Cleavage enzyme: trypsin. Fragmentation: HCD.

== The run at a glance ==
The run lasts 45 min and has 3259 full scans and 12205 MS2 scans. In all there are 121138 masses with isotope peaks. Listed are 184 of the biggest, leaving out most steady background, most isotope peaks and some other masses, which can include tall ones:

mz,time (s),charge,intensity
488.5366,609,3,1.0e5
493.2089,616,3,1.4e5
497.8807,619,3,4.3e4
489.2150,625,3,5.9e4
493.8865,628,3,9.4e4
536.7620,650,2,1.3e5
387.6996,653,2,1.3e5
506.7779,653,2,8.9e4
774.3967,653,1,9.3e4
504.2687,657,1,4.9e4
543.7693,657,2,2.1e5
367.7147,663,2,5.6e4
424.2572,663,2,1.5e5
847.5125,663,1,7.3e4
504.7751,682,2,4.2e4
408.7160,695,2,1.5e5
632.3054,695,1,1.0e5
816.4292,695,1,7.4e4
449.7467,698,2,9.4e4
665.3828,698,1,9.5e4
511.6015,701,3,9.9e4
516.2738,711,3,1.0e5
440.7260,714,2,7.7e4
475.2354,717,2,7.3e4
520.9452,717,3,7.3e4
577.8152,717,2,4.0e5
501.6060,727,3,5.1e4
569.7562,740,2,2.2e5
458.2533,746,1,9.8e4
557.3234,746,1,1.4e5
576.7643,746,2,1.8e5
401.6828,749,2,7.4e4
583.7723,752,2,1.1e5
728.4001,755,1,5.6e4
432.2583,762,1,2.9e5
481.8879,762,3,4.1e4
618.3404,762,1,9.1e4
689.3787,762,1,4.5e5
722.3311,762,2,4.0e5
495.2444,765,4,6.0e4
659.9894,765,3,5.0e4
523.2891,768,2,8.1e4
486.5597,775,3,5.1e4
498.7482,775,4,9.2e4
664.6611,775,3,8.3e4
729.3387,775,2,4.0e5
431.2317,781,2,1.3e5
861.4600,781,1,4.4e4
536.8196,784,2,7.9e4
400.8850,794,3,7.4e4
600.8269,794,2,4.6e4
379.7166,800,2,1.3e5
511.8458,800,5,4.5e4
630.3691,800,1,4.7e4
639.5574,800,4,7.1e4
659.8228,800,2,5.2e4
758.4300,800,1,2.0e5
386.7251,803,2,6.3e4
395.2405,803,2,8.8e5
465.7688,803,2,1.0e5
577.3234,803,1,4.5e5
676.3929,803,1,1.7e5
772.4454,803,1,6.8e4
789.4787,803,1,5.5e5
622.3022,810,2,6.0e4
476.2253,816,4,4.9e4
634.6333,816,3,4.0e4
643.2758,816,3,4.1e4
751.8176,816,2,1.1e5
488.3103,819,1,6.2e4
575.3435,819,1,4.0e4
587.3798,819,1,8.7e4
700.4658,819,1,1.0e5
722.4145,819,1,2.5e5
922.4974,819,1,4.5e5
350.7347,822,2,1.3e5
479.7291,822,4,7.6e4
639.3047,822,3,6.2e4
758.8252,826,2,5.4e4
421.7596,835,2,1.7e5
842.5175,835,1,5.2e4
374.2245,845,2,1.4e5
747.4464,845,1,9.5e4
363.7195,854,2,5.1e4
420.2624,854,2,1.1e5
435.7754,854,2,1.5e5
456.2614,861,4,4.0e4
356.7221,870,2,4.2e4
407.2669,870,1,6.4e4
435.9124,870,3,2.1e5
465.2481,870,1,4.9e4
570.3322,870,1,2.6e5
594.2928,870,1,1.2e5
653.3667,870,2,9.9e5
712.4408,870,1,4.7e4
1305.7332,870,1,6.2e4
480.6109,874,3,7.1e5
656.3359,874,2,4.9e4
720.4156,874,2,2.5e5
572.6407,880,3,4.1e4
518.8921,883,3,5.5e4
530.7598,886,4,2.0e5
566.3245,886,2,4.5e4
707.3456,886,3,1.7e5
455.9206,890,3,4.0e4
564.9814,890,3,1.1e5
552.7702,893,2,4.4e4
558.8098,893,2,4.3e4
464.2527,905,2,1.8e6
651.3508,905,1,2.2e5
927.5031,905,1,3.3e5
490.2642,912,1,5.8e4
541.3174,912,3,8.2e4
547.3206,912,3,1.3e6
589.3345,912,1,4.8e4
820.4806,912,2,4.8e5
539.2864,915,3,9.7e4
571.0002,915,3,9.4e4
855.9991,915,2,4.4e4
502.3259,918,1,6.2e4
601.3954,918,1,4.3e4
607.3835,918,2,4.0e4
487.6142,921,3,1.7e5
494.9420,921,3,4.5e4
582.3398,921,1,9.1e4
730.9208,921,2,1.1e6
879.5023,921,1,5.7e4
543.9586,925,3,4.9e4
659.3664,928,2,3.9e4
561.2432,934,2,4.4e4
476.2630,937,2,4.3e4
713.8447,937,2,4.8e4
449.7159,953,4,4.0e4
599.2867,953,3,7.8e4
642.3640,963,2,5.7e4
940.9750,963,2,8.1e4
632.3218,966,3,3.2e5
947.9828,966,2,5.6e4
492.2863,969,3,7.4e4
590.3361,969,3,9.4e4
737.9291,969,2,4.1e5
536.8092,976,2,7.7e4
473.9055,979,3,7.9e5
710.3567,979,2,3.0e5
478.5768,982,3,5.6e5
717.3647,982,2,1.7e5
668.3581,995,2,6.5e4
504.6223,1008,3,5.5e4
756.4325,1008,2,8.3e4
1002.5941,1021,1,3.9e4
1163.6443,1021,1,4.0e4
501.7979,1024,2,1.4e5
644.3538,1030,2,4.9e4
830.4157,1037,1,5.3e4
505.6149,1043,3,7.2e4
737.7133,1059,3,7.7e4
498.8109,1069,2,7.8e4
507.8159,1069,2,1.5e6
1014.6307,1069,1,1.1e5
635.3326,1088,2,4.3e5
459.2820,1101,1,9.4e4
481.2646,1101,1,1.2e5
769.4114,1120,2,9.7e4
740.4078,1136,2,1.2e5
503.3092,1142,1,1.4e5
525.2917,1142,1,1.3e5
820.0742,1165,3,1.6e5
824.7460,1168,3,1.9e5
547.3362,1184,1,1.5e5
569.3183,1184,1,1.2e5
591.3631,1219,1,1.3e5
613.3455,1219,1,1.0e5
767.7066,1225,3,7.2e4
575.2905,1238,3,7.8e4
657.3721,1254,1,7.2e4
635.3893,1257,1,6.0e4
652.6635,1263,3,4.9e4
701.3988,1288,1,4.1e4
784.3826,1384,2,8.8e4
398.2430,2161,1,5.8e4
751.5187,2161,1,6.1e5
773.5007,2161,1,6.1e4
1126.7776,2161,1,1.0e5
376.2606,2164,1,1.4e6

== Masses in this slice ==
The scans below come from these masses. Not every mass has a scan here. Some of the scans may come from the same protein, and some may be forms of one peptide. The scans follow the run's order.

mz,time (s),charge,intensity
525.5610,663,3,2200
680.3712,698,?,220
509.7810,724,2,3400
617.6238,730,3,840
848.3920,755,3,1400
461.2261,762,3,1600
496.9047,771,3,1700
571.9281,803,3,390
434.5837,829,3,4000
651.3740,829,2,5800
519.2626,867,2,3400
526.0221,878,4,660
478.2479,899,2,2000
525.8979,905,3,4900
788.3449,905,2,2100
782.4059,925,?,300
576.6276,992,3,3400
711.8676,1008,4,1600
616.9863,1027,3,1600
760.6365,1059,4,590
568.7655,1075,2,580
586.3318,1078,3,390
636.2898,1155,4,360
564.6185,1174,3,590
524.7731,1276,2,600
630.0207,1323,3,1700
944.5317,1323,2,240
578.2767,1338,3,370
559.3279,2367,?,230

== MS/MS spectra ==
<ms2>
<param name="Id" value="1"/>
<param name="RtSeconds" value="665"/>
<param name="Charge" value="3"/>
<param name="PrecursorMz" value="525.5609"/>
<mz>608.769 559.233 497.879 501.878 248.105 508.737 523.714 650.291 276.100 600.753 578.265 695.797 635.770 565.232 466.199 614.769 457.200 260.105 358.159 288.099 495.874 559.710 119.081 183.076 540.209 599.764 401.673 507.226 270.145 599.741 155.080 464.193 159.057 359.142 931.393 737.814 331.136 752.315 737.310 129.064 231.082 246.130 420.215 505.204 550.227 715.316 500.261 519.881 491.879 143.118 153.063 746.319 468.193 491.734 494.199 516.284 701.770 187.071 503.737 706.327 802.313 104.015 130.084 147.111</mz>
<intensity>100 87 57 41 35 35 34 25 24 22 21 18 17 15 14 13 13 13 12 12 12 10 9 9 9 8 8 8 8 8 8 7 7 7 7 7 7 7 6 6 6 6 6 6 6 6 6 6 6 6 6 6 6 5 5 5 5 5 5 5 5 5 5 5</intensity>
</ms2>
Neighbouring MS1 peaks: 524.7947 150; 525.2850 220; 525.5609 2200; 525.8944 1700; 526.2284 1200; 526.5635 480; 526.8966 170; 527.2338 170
Match: no reliable match

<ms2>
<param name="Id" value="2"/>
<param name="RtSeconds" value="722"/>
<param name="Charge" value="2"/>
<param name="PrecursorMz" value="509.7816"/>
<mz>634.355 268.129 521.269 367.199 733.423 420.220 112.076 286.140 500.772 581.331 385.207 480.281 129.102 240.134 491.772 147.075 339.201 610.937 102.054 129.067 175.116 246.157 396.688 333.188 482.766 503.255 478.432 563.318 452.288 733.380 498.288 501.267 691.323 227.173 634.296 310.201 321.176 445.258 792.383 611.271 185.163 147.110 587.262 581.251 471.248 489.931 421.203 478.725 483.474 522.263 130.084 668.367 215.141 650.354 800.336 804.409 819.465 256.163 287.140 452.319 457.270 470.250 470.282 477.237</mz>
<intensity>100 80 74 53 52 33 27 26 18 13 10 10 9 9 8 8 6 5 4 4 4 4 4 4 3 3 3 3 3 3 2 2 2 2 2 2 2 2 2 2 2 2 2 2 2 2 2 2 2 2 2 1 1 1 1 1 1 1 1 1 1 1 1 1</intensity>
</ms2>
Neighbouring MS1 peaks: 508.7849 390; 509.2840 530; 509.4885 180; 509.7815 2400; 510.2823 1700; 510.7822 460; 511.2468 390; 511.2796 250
Match: EK[Formyl]VLTSSAR [65%]; alternatively [Formyl]-EKVLTSSAR [20%]
Identified fragments, taking the likeliest candidate: 102.054 a1; 175.116 y1; 215.141 internal-LT; 246.157 y2; 256.163 internal-K[Formyl]V; 268.129 b2-18; 286.140 b2; 333.188 y3; 367.199 b3-18; 385.207 b3; 420.220 y4; 445.258 y8(2+); 480.281 b4-18; 498.288 b4; 500.772 precursor-18(2+); 501.267 precursor-17(2+); 503.255 y5-18; 521.269 y5; 581.331 b5-18; 634.355 y6; 668.367 b6-18; 733.423 y7

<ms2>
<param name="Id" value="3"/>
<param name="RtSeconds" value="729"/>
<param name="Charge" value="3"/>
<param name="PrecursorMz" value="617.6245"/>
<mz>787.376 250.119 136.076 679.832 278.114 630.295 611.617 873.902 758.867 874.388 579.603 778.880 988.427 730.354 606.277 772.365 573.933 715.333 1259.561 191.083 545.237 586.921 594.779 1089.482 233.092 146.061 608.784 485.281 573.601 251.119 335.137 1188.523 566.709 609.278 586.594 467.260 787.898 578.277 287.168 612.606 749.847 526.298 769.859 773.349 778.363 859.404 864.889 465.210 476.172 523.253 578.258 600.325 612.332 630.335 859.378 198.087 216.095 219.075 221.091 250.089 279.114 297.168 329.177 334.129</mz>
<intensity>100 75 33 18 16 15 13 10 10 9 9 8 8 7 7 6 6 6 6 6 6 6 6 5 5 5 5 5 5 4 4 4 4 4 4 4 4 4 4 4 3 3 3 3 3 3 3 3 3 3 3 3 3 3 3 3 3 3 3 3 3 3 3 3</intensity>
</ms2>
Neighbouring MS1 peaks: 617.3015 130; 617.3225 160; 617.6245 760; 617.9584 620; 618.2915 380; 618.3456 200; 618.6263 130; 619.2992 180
Match: NYGGTVAVTESGHTC[Propionamide]QR [70%]
Identified fragments: 136.076 imm. Y; 221.091 internal-YG; 250.119 a2; 278.114 b2; 335.137 b3; 476.172 b5-17; 545.237 y9(2+); 578.277 y4; 594.779 y10(2+); 611.617 precursor-18(3+); 630.295 y11(2+); 679.832 y12(2+); 715.333 y5; 730.354 y13(2+); 758.867 y14(2+); 772.365 y6; 778.363 y15-18(2+); 787.376 y15(2+); 859.378 y7; 988.427 y8; 1089.482 y9

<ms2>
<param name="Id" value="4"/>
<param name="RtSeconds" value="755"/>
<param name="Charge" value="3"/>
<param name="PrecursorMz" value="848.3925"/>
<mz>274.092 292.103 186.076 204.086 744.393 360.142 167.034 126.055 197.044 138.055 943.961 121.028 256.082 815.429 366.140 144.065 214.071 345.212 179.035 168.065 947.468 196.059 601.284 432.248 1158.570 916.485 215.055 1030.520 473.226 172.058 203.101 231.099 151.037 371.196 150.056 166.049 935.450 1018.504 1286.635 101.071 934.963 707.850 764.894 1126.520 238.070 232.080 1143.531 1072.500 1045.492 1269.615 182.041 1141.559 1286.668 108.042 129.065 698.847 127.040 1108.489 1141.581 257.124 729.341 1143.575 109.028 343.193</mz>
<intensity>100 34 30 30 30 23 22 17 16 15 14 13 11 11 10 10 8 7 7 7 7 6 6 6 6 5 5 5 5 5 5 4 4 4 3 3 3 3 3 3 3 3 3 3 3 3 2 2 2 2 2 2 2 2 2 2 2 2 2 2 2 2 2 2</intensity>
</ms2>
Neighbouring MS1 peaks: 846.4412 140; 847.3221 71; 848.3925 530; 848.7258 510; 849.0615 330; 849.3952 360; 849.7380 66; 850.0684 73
Match: TEELQQQNTAPTNSPTK + O-linked sugar of composition HexNAc1Hex1NeuAc1 (+656.228 Da) (site open) [90%]
Identified fragments: 101.071 imm. Q; 138.055 ox HexNAc fragment; 144.065 ox HexNAc fragment; 168.065 ox HexNAc-2H2O; 186.076 ox HexNAc-H2O; 203.101 a2; 204.086 ox HexNAc; 231.099 b2; 257.124 internal-QQ; 274.092 ox NeuAc-H2O; 292.103 ox NeuAc; 345.212 y3; 360.142 b3; 366.140 ox HexHexNAc; 371.196 internal-ELQ; 432.248 y4; 473.226 b4; 601.284 b5; 698.847 y13-18(2+); 707.850 y13(2+); 729.341 b6; 744.393 y7; 815.429 y8; 916.485 y9; 943.961 Y0(2+); 1030.520 y10; 1045.492 Y1(2+); 1072.500 b9; 1126.520 b10-17; 1141.559 y11-17; 1143.531 b10; 1158.570 y11; 1269.615 y12-17; 1286.635 y12

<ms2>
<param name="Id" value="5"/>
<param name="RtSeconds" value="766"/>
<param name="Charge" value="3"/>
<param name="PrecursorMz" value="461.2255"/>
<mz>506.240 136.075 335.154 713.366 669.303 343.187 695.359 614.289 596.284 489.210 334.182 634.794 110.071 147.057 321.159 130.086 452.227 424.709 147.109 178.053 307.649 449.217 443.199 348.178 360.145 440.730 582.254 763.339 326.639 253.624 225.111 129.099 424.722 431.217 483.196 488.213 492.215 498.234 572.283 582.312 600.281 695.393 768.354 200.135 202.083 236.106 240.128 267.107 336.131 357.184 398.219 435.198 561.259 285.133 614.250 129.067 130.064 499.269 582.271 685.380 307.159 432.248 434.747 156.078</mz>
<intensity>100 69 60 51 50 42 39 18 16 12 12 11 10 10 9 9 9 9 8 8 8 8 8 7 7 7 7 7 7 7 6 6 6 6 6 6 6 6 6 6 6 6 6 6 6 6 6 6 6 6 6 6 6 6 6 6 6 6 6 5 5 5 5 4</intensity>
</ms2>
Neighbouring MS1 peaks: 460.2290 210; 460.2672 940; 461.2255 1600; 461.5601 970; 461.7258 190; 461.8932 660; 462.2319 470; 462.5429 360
Match: IFHESVYGQC[Propionamide]K [75%]
Identified fragments: 110.071 imm. H; 130.086 y1-17; 136.075 imm. Y; 225.111 y3(2+); 253.624 y4(2+); 267.107 internal-HE; 285.133 internal-FH; 307.649 b5(2+); 321.159 y2; 326.639 y5-17(2+); 335.154 y5(2+); 348.178 b6-18(2+); 357.184 b6(2+); 398.219 b3; 449.217 y3; 489.210 y4-17; 506.240 y4; 561.259 y9(2+); 596.284 b5-18; 614.289 b5; 634.794 y10(2+); 669.303 y5; 695.359 b6-18; 713.366 b6

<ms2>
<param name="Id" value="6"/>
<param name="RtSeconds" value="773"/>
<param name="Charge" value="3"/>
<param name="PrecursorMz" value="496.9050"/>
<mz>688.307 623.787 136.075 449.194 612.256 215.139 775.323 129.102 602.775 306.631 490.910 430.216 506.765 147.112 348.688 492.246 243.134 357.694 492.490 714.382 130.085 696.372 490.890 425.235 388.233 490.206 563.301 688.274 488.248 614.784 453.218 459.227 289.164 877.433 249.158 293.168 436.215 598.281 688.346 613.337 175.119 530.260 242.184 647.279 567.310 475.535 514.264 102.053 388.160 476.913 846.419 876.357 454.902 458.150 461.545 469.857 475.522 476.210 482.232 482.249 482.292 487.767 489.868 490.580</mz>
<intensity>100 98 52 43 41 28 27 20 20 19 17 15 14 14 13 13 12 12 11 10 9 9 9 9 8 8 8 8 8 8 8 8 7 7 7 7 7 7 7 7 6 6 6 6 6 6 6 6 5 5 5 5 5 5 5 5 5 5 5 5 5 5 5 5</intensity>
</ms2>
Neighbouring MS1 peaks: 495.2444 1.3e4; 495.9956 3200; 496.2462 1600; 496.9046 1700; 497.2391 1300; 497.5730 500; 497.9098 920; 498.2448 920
Match: LEDRVTYYC[Carbamidomethyl]NR [99%]
Identified fragments: 136.075 imm. Y; 175.119 y1; 215.139 a2; 243.134 b2; 289.164 y2; 306.631 y4(2+); 348.688 b6-18(2+); 357.694 b6(2+); 388.160 y5(2+); 430.216 b7-18(2+); 449.194 y3; 490.890 precursor-18(3+); 514.264 b4; 612.256 y4; 613.337 b5; 614.784 y9-18(2+); 623.787 y9(2+); 688.307 y10(2+); 696.372 b6-18; 714.382 b6; 775.323 y5; 876.357 y6; 877.433 b7

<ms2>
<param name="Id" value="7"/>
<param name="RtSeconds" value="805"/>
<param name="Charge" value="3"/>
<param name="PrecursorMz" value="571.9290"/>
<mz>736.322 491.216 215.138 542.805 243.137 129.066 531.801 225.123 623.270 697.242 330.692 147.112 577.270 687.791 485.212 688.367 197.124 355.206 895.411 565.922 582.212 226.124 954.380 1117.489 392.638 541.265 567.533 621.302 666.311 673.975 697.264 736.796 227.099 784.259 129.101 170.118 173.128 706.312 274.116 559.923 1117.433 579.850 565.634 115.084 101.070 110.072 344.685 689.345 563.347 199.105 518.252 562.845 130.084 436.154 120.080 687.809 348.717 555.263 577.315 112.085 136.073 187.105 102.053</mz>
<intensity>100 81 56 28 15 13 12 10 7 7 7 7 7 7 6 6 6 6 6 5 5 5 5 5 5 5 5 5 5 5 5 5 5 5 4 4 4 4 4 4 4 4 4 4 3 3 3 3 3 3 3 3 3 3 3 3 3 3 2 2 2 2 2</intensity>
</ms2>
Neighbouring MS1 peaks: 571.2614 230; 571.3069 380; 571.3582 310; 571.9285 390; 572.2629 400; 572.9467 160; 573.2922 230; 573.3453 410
Match: EIPEKYGLSDC[Carbamidomethyl]C[Carbamidomethyl]SR [99%]
Identified fragments: 112.085 imm. R-17; 136.073 imm. Y; 215.138 a2; 225.123 b2-18; 243.137 b2; 392.638 y6(2+); 491.216 y12(3+); 565.922 precursor-18(3+); 582.212 y4; 623.270 y10(2+); 687.791 y11(2+); 688.367 internal-PEKYGL; 697.242 y5; 736.322 y12(2+); 784.259 y6; 954.380 y8; 1117.433 y9

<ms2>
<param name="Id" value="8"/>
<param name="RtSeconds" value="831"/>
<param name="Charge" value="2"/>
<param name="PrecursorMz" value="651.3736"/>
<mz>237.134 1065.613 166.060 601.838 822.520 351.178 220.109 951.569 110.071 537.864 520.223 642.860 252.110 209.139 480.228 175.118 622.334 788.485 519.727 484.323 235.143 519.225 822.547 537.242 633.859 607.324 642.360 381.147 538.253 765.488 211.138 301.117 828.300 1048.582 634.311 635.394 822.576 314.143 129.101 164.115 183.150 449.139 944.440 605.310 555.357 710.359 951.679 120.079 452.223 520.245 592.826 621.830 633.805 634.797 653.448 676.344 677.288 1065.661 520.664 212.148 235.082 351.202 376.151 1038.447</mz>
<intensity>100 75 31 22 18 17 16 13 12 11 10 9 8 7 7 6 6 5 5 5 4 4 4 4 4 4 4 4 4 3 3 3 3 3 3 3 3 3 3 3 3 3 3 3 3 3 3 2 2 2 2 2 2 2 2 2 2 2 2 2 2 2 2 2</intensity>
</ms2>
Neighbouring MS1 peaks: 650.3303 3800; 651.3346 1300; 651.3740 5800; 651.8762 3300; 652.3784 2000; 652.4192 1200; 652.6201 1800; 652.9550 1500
Match: VHNEGLPAPIVR [99%]
Identified fragments: 110.071 imm. H; 175.118 y1; 209.139 a2; 237.134 b2; 252.110 internal-HN; 301.117 internal-NEG; 351.178 b3; 452.223 a4; 480.228 b4; 484.323 y4; 519.225 b5-18; 520.223 b5-17; 537.242 b5; 555.357 y5; 592.826 y11-18(2+); 601.838 y11(2+); 635.394 y6-17; 642.360 precursor-18(2+); 642.860 precursor-17(2+); 765.488 y7; 822.520 y8; 951.569 y9; 1048.582 y10-17; 1065.613 y10

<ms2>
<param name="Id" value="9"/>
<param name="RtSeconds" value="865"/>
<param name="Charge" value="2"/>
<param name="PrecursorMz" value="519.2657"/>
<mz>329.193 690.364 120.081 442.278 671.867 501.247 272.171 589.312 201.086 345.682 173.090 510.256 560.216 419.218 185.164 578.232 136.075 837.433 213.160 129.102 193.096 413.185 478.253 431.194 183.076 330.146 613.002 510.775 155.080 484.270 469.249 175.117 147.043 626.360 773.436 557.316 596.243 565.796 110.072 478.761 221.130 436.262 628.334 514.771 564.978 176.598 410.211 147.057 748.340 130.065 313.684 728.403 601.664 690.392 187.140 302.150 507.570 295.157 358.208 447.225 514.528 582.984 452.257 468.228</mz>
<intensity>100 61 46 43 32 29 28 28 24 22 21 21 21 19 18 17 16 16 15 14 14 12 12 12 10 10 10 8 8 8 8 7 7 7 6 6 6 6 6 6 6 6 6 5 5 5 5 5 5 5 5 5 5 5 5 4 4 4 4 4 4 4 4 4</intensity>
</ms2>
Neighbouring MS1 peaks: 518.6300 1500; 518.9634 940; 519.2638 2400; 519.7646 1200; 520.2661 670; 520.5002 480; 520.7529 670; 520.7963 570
Match: EAFTM[Oxidation]IGPR [90%]
Identified fragments: 120.081 imm. F; 155.080 internal-GP; 173.090 a2; 175.117 y1; 183.076 b2-18; 201.086 b2; 272.171 y2; 295.157 y5(2+); 313.684 y6-64(2+); 329.193 y3; 330.146 b3-18; 345.682 y6(2+); 410.211 y7-18(2+); 419.218 y7(2+); 431.194 b4-18; 442.278 y4; 510.256 precursor-18(2+); 578.232 b5-18; 589.312 y5; 596.243 b5; 626.360 y6-64; 690.364 y6; 748.340 b7-18; 837.433 y7

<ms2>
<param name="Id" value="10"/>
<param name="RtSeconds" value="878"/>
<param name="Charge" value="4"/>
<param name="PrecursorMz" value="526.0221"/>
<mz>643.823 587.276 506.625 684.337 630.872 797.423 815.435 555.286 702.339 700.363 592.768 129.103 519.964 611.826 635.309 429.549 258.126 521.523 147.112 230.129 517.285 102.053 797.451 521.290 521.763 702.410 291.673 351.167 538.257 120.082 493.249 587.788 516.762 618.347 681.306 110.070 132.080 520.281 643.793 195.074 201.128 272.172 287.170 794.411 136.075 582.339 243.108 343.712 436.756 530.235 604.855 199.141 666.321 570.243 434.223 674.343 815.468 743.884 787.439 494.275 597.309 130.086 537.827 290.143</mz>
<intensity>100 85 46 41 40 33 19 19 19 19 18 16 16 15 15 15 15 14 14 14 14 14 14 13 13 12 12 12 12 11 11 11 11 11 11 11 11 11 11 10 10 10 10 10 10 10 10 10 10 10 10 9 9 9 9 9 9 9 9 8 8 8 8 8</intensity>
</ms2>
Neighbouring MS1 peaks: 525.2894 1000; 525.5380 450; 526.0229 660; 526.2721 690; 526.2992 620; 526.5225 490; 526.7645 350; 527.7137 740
Match: ELRESSLLNQHIC[Carbamidomethyl]AVM[Oxidation]GK [90%]
Identified fragments: 102.053 a1; 110.070 imm. H; 129.103 y1-18; 130.086 y1-17; 147.112 y1; 243.108 internal-NQ; 287.170 y3-64; 351.167 y3; 429.549 y11(3+); 493.249 internal-LNQH; 521.523 precursor-18(4+); 521.763 precursor-17(4+); 587.276 y10(2+); 597.309 b5-18; 635.309 y11-17(2+); 643.823 y11(2+); 674.343 a6; 681.306 y6; 684.337 b6-18; 700.363 y12(2+); 702.339 b6; 743.884 y13(2+); 797.423 b7-18; 815.435 b7

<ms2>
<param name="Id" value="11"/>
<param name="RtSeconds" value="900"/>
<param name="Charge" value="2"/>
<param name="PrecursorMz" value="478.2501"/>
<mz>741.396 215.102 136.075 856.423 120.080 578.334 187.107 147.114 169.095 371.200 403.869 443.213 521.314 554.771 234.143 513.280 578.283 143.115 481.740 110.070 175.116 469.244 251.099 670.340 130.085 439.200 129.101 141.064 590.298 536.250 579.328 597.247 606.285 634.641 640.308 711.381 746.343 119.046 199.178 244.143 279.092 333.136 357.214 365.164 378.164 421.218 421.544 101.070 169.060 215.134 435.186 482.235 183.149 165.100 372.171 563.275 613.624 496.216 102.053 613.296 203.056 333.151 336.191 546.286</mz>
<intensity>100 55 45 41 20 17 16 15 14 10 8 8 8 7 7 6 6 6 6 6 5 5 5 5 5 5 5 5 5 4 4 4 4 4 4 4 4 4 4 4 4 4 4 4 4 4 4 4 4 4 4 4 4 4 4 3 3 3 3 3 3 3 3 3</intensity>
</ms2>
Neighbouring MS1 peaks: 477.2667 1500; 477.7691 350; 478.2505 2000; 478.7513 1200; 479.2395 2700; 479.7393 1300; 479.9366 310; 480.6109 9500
Match: VDYGFQVK [99%]
Identified fragments: 101.070 imm. Q; 120.080 imm. F; 130.085 y1-17; 136.075 imm. Y; 147.114 y1; 187.107 a2; 215.102 b2; 357.214 y3-17; 371.200 y6(2+); 378.164 b3; 435.186 b4; 469.244 precursor-18(2+); 521.314 y4; 578.334 y5; 741.396 y6; 856.423 y7

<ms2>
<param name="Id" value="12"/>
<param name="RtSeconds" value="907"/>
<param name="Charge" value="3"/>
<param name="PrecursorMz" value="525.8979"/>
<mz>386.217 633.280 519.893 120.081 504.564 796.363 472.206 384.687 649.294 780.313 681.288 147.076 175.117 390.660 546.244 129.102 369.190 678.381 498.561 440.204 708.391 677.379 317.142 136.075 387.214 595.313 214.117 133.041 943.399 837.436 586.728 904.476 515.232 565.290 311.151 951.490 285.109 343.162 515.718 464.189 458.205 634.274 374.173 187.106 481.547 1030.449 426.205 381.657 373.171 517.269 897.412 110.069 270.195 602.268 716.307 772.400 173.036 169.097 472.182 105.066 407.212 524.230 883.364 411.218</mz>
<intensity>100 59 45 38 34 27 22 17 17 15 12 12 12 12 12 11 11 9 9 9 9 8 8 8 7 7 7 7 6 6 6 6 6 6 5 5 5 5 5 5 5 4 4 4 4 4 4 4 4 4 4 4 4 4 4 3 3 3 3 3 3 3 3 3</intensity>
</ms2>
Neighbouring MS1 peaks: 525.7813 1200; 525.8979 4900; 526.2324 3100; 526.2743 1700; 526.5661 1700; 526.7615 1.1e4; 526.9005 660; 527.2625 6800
Match: DVRDYFM[Oxidation]SC[Carbamidomethyl]PNR [99%]
Identified fragments: 120.081 imm. F; 133.041 imm. C(cam); 136.075 imm. Y; 175.117 y1; 187.106 a2; 317.142 y5(2+); 369.190 y3-17; 381.657 y6-18(2+); 386.217 y3; 390.660 y6(2+); 464.189 y7(2+); 472.206 b7(2+); 504.564 precursor-64(3+); 515.718 b8(2+); 519.893 precursor-18(3+); 546.244 y4; 586.728 b9-18(2+); 633.280 y5; 649.294 b5; 681.288 y10(2+); 780.313 y6; 796.363 b6; 943.399 b7

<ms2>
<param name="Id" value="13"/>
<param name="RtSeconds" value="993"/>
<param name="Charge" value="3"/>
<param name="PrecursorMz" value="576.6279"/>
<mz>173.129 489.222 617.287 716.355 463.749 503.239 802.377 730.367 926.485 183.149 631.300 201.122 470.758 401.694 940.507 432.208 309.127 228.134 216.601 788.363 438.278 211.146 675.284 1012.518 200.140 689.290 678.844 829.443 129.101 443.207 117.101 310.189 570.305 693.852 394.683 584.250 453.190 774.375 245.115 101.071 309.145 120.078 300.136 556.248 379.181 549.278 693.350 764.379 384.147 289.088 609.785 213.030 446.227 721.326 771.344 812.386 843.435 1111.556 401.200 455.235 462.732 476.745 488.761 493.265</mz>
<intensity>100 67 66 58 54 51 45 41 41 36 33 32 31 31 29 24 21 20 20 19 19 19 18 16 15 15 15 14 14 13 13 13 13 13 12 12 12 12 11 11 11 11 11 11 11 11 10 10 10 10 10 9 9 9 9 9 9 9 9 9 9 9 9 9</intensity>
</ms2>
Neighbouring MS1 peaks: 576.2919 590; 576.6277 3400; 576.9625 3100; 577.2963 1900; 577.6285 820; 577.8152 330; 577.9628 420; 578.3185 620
Match: TVEAC[Carbamidomethyl]NLPIVQGPC[Propionamide]R [70%]
Identified fragments: 101.071 imm. Q; 173.129 a2; 201.122 b2; 401.200 b4; 446.227 y3; 470.758 y8(2+); 503.239 y4; 631.300 y5; 675.284 b6; 730.367 y6; 764.379 y13(2+); 771.344 b7-17; 788.363 b7; 940.507 y8

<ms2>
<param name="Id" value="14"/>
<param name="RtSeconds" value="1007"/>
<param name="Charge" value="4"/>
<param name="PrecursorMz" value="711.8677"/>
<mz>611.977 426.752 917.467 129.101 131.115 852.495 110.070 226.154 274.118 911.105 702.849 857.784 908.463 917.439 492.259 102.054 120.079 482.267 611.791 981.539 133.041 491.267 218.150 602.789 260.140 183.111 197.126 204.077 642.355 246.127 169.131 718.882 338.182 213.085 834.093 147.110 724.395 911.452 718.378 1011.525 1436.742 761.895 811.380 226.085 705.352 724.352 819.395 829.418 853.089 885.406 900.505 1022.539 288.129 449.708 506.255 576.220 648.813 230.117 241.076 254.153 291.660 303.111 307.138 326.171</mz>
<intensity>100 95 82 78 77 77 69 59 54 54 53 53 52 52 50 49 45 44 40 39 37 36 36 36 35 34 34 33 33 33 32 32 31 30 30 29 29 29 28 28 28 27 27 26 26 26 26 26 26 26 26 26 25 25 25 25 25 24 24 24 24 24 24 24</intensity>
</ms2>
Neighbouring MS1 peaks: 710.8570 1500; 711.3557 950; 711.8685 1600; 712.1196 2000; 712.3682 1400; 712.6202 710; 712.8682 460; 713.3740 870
Match: LC[Carbamidomethyl]AGC[Propionamide]PKPIPVDSPDLEEPLSHSIAK [70%]
Identified fragments: 102.054 imm. E; 110.070 imm. H; 129.101 y1-18; 133.041 imm. C(cam); 147.110 y1; 213.085 internal-PD; 218.150 y2; 226.154 internal-PK; 246.127 a2; 274.118 b2; 303.111 internal-AGC[Propionamide]; 326.171 internal-PDL; 338.182 internal-LSH; 426.752 y8(2+); 482.267 y9-18(2+); 491.267 y9(2+); 506.255 b9(2+); 576.220 b5; 611.977 y17(3+); 642.355 y6; 705.352 b13(2+); 718.378 y13(2+); 718.882 y13(2+) iso1; 761.895 y14(2+); 811.380 b15(2+); 819.395 y15(2+); 834.093 y23(3+); 852.495 y8; 857.784 y24(3+); 908.463 y17-18(2+); 911.105 y25(3+); 917.467 y17(2+); 981.539 y9; 1011.525 b9; 1022.539 y19(2+)

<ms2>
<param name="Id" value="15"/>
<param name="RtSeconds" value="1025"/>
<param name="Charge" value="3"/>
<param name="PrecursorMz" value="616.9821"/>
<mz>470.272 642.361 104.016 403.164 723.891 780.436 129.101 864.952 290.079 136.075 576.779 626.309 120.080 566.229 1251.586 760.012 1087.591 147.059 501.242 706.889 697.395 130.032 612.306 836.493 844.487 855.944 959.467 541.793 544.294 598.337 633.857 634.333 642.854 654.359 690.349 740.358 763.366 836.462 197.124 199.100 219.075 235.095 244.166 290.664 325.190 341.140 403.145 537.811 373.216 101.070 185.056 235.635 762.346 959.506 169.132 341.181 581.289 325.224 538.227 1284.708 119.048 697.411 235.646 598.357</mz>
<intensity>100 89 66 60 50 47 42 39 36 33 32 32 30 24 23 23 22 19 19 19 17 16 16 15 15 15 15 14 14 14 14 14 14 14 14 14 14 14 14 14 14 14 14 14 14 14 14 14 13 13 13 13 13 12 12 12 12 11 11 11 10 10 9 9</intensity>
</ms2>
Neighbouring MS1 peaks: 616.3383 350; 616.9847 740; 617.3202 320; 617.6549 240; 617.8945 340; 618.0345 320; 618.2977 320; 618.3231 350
Match: unidentified

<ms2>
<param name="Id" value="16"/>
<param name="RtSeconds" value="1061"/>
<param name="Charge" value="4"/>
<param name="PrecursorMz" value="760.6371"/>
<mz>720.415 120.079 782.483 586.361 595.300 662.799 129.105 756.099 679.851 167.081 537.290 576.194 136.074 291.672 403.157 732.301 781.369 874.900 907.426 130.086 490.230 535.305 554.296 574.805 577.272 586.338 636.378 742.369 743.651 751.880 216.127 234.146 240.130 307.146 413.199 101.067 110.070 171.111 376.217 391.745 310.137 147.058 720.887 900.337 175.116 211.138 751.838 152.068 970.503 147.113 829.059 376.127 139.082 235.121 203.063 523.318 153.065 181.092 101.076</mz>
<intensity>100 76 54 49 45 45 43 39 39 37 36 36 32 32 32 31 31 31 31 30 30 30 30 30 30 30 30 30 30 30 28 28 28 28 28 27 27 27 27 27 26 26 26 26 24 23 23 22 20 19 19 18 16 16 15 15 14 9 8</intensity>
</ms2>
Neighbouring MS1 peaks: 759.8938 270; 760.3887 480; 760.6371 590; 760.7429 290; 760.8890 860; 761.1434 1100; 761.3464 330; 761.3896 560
Match: SNC[Propionamide]DQLEKPSVETPPDPTFTPVPIQTK [35%]
Identified fragments: 120.079 imm. F; 130.086 y1-17; 147.113 y1; 310.137 internal-PPD; 376.127 b3; 376.217 y3; 391.745 y7(2+); 586.361 y5; 720.887 y13(2+); 732.301 b6; 751.838 b13(2+); 782.483 y7

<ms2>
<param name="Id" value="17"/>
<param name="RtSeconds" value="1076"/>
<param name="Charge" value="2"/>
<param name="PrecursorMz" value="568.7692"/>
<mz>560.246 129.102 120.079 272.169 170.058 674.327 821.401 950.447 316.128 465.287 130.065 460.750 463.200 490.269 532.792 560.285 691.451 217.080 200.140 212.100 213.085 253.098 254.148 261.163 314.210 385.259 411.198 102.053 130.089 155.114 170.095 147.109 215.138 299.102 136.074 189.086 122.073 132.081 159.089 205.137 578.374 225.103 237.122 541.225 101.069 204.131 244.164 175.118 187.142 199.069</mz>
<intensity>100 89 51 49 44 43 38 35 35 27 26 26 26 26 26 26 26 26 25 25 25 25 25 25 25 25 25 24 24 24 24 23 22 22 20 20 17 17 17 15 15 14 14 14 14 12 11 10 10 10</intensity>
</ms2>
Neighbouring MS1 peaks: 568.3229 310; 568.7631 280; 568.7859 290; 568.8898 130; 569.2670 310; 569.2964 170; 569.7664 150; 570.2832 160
Match: unassigned

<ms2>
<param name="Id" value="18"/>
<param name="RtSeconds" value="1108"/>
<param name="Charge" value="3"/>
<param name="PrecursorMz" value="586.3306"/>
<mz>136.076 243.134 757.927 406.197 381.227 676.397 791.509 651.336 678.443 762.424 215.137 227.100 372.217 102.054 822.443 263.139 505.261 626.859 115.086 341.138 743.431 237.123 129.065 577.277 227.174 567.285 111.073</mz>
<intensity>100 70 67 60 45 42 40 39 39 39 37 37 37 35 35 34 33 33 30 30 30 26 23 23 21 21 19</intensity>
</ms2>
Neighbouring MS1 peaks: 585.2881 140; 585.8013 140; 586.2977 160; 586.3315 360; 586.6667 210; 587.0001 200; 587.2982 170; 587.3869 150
Match: LEYVGGISM[Oxidation]LVVVPHK [90%]
Identified fragments: 102.054 imm. E; 136.076 imm. Y; 215.137 a2; 243.134 b2; 263.139 internal-YV; 381.227 y3; 406.197 b3; 505.261 b4; 626.859 y12(2+); 676.397 y13(2+); 678.443 y6; 757.927 y14(2+); 791.509 y7; 822.443 y15(2+)

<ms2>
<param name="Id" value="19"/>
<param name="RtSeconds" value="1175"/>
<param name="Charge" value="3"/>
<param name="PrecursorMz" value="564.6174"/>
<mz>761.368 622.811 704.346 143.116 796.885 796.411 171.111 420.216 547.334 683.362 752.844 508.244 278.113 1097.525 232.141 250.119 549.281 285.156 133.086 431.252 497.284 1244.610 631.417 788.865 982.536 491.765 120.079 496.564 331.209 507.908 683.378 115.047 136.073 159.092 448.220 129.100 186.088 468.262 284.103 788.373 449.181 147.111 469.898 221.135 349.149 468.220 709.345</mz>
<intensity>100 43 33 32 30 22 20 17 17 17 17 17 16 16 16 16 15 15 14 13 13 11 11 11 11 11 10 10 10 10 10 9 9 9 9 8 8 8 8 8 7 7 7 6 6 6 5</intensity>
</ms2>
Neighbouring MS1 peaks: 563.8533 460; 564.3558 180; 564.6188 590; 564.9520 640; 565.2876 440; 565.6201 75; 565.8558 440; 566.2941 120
Match: VANYFDWISQHVGR [99%]
Identified fragments: 120.079 imm. F; 143.116 a2; 159.092 imm. W; 171.111 b2; 186.088 internal-AN; 232.141 y2; 250.119 internal-NY-28; 278.113 internal-NY; 285.156 b3; 331.209 y3; 349.149 internal-ANY; 448.220 b4; 449.181 internal-FDW; 468.262 y4; 469.898 y11(3+); 491.765 y8(2+); 549.281 y9(2+); 622.811 y10(2+); 683.362 y6; 704.346 y11(2+); 752.844 y12-17(2+); 761.368 y12(2+); 788.373 y13-17(2+); 796.885 y13(2+); 982.536 y8; 1244.610 y10

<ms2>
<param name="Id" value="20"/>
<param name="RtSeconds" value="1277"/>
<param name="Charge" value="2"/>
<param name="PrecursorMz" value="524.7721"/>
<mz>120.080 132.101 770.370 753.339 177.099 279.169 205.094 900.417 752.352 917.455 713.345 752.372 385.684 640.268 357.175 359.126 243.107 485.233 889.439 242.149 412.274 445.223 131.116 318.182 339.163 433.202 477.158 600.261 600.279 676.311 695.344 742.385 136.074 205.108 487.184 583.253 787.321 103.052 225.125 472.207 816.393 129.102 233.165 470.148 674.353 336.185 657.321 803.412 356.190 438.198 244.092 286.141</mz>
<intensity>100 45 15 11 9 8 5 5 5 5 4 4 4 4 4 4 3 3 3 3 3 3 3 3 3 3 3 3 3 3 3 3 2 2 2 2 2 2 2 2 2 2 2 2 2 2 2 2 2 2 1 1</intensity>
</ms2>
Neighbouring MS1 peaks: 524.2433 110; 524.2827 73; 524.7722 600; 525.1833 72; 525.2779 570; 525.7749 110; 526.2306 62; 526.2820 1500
Match: LQNEDLGFL [99%]
Identified fragments: 120.080 imm. F; 132.101 y1; 205.094 internal-GF; 225.125 b2-17; 242.149 b2; 243.107 internal-QN; 244.092 internal-NE; 279.169 y2; 286.141 internal-DLG; 318.182 y3-18; 339.163 b3-17; 356.190 b3; 485.233 b4; 600.261 b5; 713.345 b6; 752.352 b7-18; 753.339 b7-17; 770.370 b7

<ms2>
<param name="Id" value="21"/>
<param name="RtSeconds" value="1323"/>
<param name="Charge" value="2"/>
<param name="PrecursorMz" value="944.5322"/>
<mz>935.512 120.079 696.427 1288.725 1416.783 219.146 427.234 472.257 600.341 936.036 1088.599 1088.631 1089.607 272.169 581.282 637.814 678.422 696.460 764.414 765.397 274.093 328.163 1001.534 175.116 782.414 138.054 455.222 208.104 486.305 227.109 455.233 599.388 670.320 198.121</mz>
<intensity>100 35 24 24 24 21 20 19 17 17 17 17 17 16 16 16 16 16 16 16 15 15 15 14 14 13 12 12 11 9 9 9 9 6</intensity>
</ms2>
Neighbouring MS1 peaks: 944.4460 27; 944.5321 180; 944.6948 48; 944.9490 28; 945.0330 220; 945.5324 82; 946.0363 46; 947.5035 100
Match: QPFVQSLSSFAPITLPR [99%]
Identified fragments: 120.079 imm. F; 175.116 y1; 198.121 a2; 208.104 b2-18; 272.169 y2; 455.233 b4-17; 472.257 b4; 486.305 y4; 599.388 y5; 670.320 b6-17; 678.422 y6-18; 696.427 y6; 782.414 b7-18; 935.512 precursor-18(2+); 1088.599 y10; 1089.607 y10 iso1; 1288.725 y12; 1416.783 y13

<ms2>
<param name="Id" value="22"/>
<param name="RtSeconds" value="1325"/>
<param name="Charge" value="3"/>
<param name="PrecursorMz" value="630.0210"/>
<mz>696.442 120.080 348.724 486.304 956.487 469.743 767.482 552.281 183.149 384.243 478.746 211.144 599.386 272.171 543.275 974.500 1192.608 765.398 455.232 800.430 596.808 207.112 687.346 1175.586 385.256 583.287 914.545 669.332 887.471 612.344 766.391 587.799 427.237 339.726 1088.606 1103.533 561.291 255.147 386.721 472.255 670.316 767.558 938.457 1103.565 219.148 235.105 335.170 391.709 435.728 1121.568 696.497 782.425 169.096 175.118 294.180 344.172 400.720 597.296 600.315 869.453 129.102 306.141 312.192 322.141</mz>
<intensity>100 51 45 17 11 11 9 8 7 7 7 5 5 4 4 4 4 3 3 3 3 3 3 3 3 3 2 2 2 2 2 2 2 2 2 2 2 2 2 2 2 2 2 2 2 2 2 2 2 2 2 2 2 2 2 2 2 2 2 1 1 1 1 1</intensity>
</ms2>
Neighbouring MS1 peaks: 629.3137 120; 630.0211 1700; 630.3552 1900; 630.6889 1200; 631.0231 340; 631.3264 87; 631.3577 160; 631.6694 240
Same neutral mass as scan 21, in a different charge state and at about the same time. Recurring here: scan 21's b4, y1, y2, y4, y5, y6 and y10.
Match: QPFVQSLSSFAPITLPR [99%]
Identified fragments: 120.080 imm. F; 169.096 internal-AP; 175.118 y1; 183.149 internal-PI-28; 211.144 internal-PI; 255.147 y2-17; 272.171 y2; 294.180 internal-PIT-18; 312.192 internal-PIT; 322.141 internal-SSF; 348.724 y6(2+); 384.243 y7(2+); 385.256 y3; 455.232 b4-17; 472.255 b4; 486.304 y4; 583.287 b5-17; 599.386 y5; 600.315 b5; 669.332 b6-18; 670.316 b6-17; 687.346 b6; 696.442 y6; 767.482 y7; 782.425 b7-18; 800.430 b7; 869.453 b8-18; 887.471 b8; 914.545 y8; 956.487 b9-18; 974.500 b9; 1088.606 y10; 1103.565 b10-18; 1121.568 b10; 1175.586 b11-17; 1192.608 b11

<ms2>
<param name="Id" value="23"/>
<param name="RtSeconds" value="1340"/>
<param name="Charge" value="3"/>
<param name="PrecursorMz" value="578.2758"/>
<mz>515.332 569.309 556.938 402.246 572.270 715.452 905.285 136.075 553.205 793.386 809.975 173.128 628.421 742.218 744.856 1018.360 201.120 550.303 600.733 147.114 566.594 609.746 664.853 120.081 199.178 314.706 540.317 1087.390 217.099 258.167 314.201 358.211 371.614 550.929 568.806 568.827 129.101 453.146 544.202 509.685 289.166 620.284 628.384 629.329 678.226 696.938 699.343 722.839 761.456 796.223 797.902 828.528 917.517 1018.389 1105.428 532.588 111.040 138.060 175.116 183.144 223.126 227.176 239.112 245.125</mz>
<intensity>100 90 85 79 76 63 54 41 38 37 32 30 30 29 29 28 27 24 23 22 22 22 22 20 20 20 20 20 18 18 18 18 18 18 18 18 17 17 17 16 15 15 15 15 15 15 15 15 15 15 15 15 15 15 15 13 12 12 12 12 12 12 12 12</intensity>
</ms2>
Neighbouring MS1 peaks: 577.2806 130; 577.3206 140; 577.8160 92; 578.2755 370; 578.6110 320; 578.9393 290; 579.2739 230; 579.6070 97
Match: M[Oxidation]PC[Carbamidomethyl]AEDYLSLILNR and a sodium ion in place of a proton (+21.982 Da), position not fixed by the fragments [90%]
Identified fragments: 136.075 imm. Y; 175.116 y1; 217.099 a2; 227.176 internal-LI; 258.167 y4(2+); 289.166 y2; 314.706 y5(2+); 402.246 y3; 515.332 y4; 556.938 precursor-64(3+); 572.270 precursor-18(3+); 628.421 y5; 629.329 y10(2+); 664.853 y11(2+); 715.452 y6; 742.218 b6; 744.856 y12(2+); 793.386 y13(2+); 828.528 y7; 905.285 b7; 1018.360 b8; 1087.390 b9-18

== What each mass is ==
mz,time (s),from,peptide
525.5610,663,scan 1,unassigned
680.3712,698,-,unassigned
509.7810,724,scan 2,EK[Formyl]VLTSSAR (site uncertain)
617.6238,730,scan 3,NYGGTVAVTESGHTC[Propionamide]QR (uncertain)
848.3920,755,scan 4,TEELQQQNTAPTNSPTK + O-linked sugar of composition HexNAc1Hex1NeuAc1 (+656.228 Da) (site open)
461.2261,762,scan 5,IFHESVYGQC[Propionamide]K (uncertain)
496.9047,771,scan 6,LEDRVTYYC[Carbamidomethyl]NR
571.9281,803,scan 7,EIPEKYGLSDC[Carbamidomethyl]C[Carbamidomethyl]SR
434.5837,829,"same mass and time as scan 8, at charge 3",VHNEGLPAPIVR
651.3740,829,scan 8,VHNEGLPAPIVR
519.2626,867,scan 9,EAFTM[Oxidation]IGPR
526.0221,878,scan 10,ELRESSLLNQHIC[Carbamidomethyl]AVM[Oxidation]GK
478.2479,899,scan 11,VDYGFQVK
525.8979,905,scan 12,DVRDYFM[Oxidation]SC[Carbamidomethyl]PNR
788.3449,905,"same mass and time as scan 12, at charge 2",DVRDYFM[Oxidation]SC[Carbamidomethyl]PNR
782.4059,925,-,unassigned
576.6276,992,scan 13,TVEAC[Carbamidomethyl]NLPIVQGPC[Propionamide]R (uncertain)
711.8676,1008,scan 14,LC[Carbamidomethyl]AGC[Propionamide]PKPIPVDSPDLEEPLSHSIAK (uncertain)
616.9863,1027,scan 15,unassigned
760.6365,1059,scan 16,SNC[Propionamide]DQLEKPSVETPPDPTFTPVPIQTK (only a guess)
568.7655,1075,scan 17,unassigned
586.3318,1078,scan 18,LEYVGGISM[Oxidation]LVVVPHK
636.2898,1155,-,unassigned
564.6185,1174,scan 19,VANYFDWISQHVGR
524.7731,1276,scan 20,LQNEDLGFL
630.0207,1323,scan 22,QPFVQSLSSFAPITLPR
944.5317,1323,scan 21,QPFVQSLSSFAPITLPR
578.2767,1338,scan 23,"M[Oxidation]PC[Carbamidomethyl]AEDYLSLILNR plus a sodium ion in place of a proton (+21.982 Da), site not determined"
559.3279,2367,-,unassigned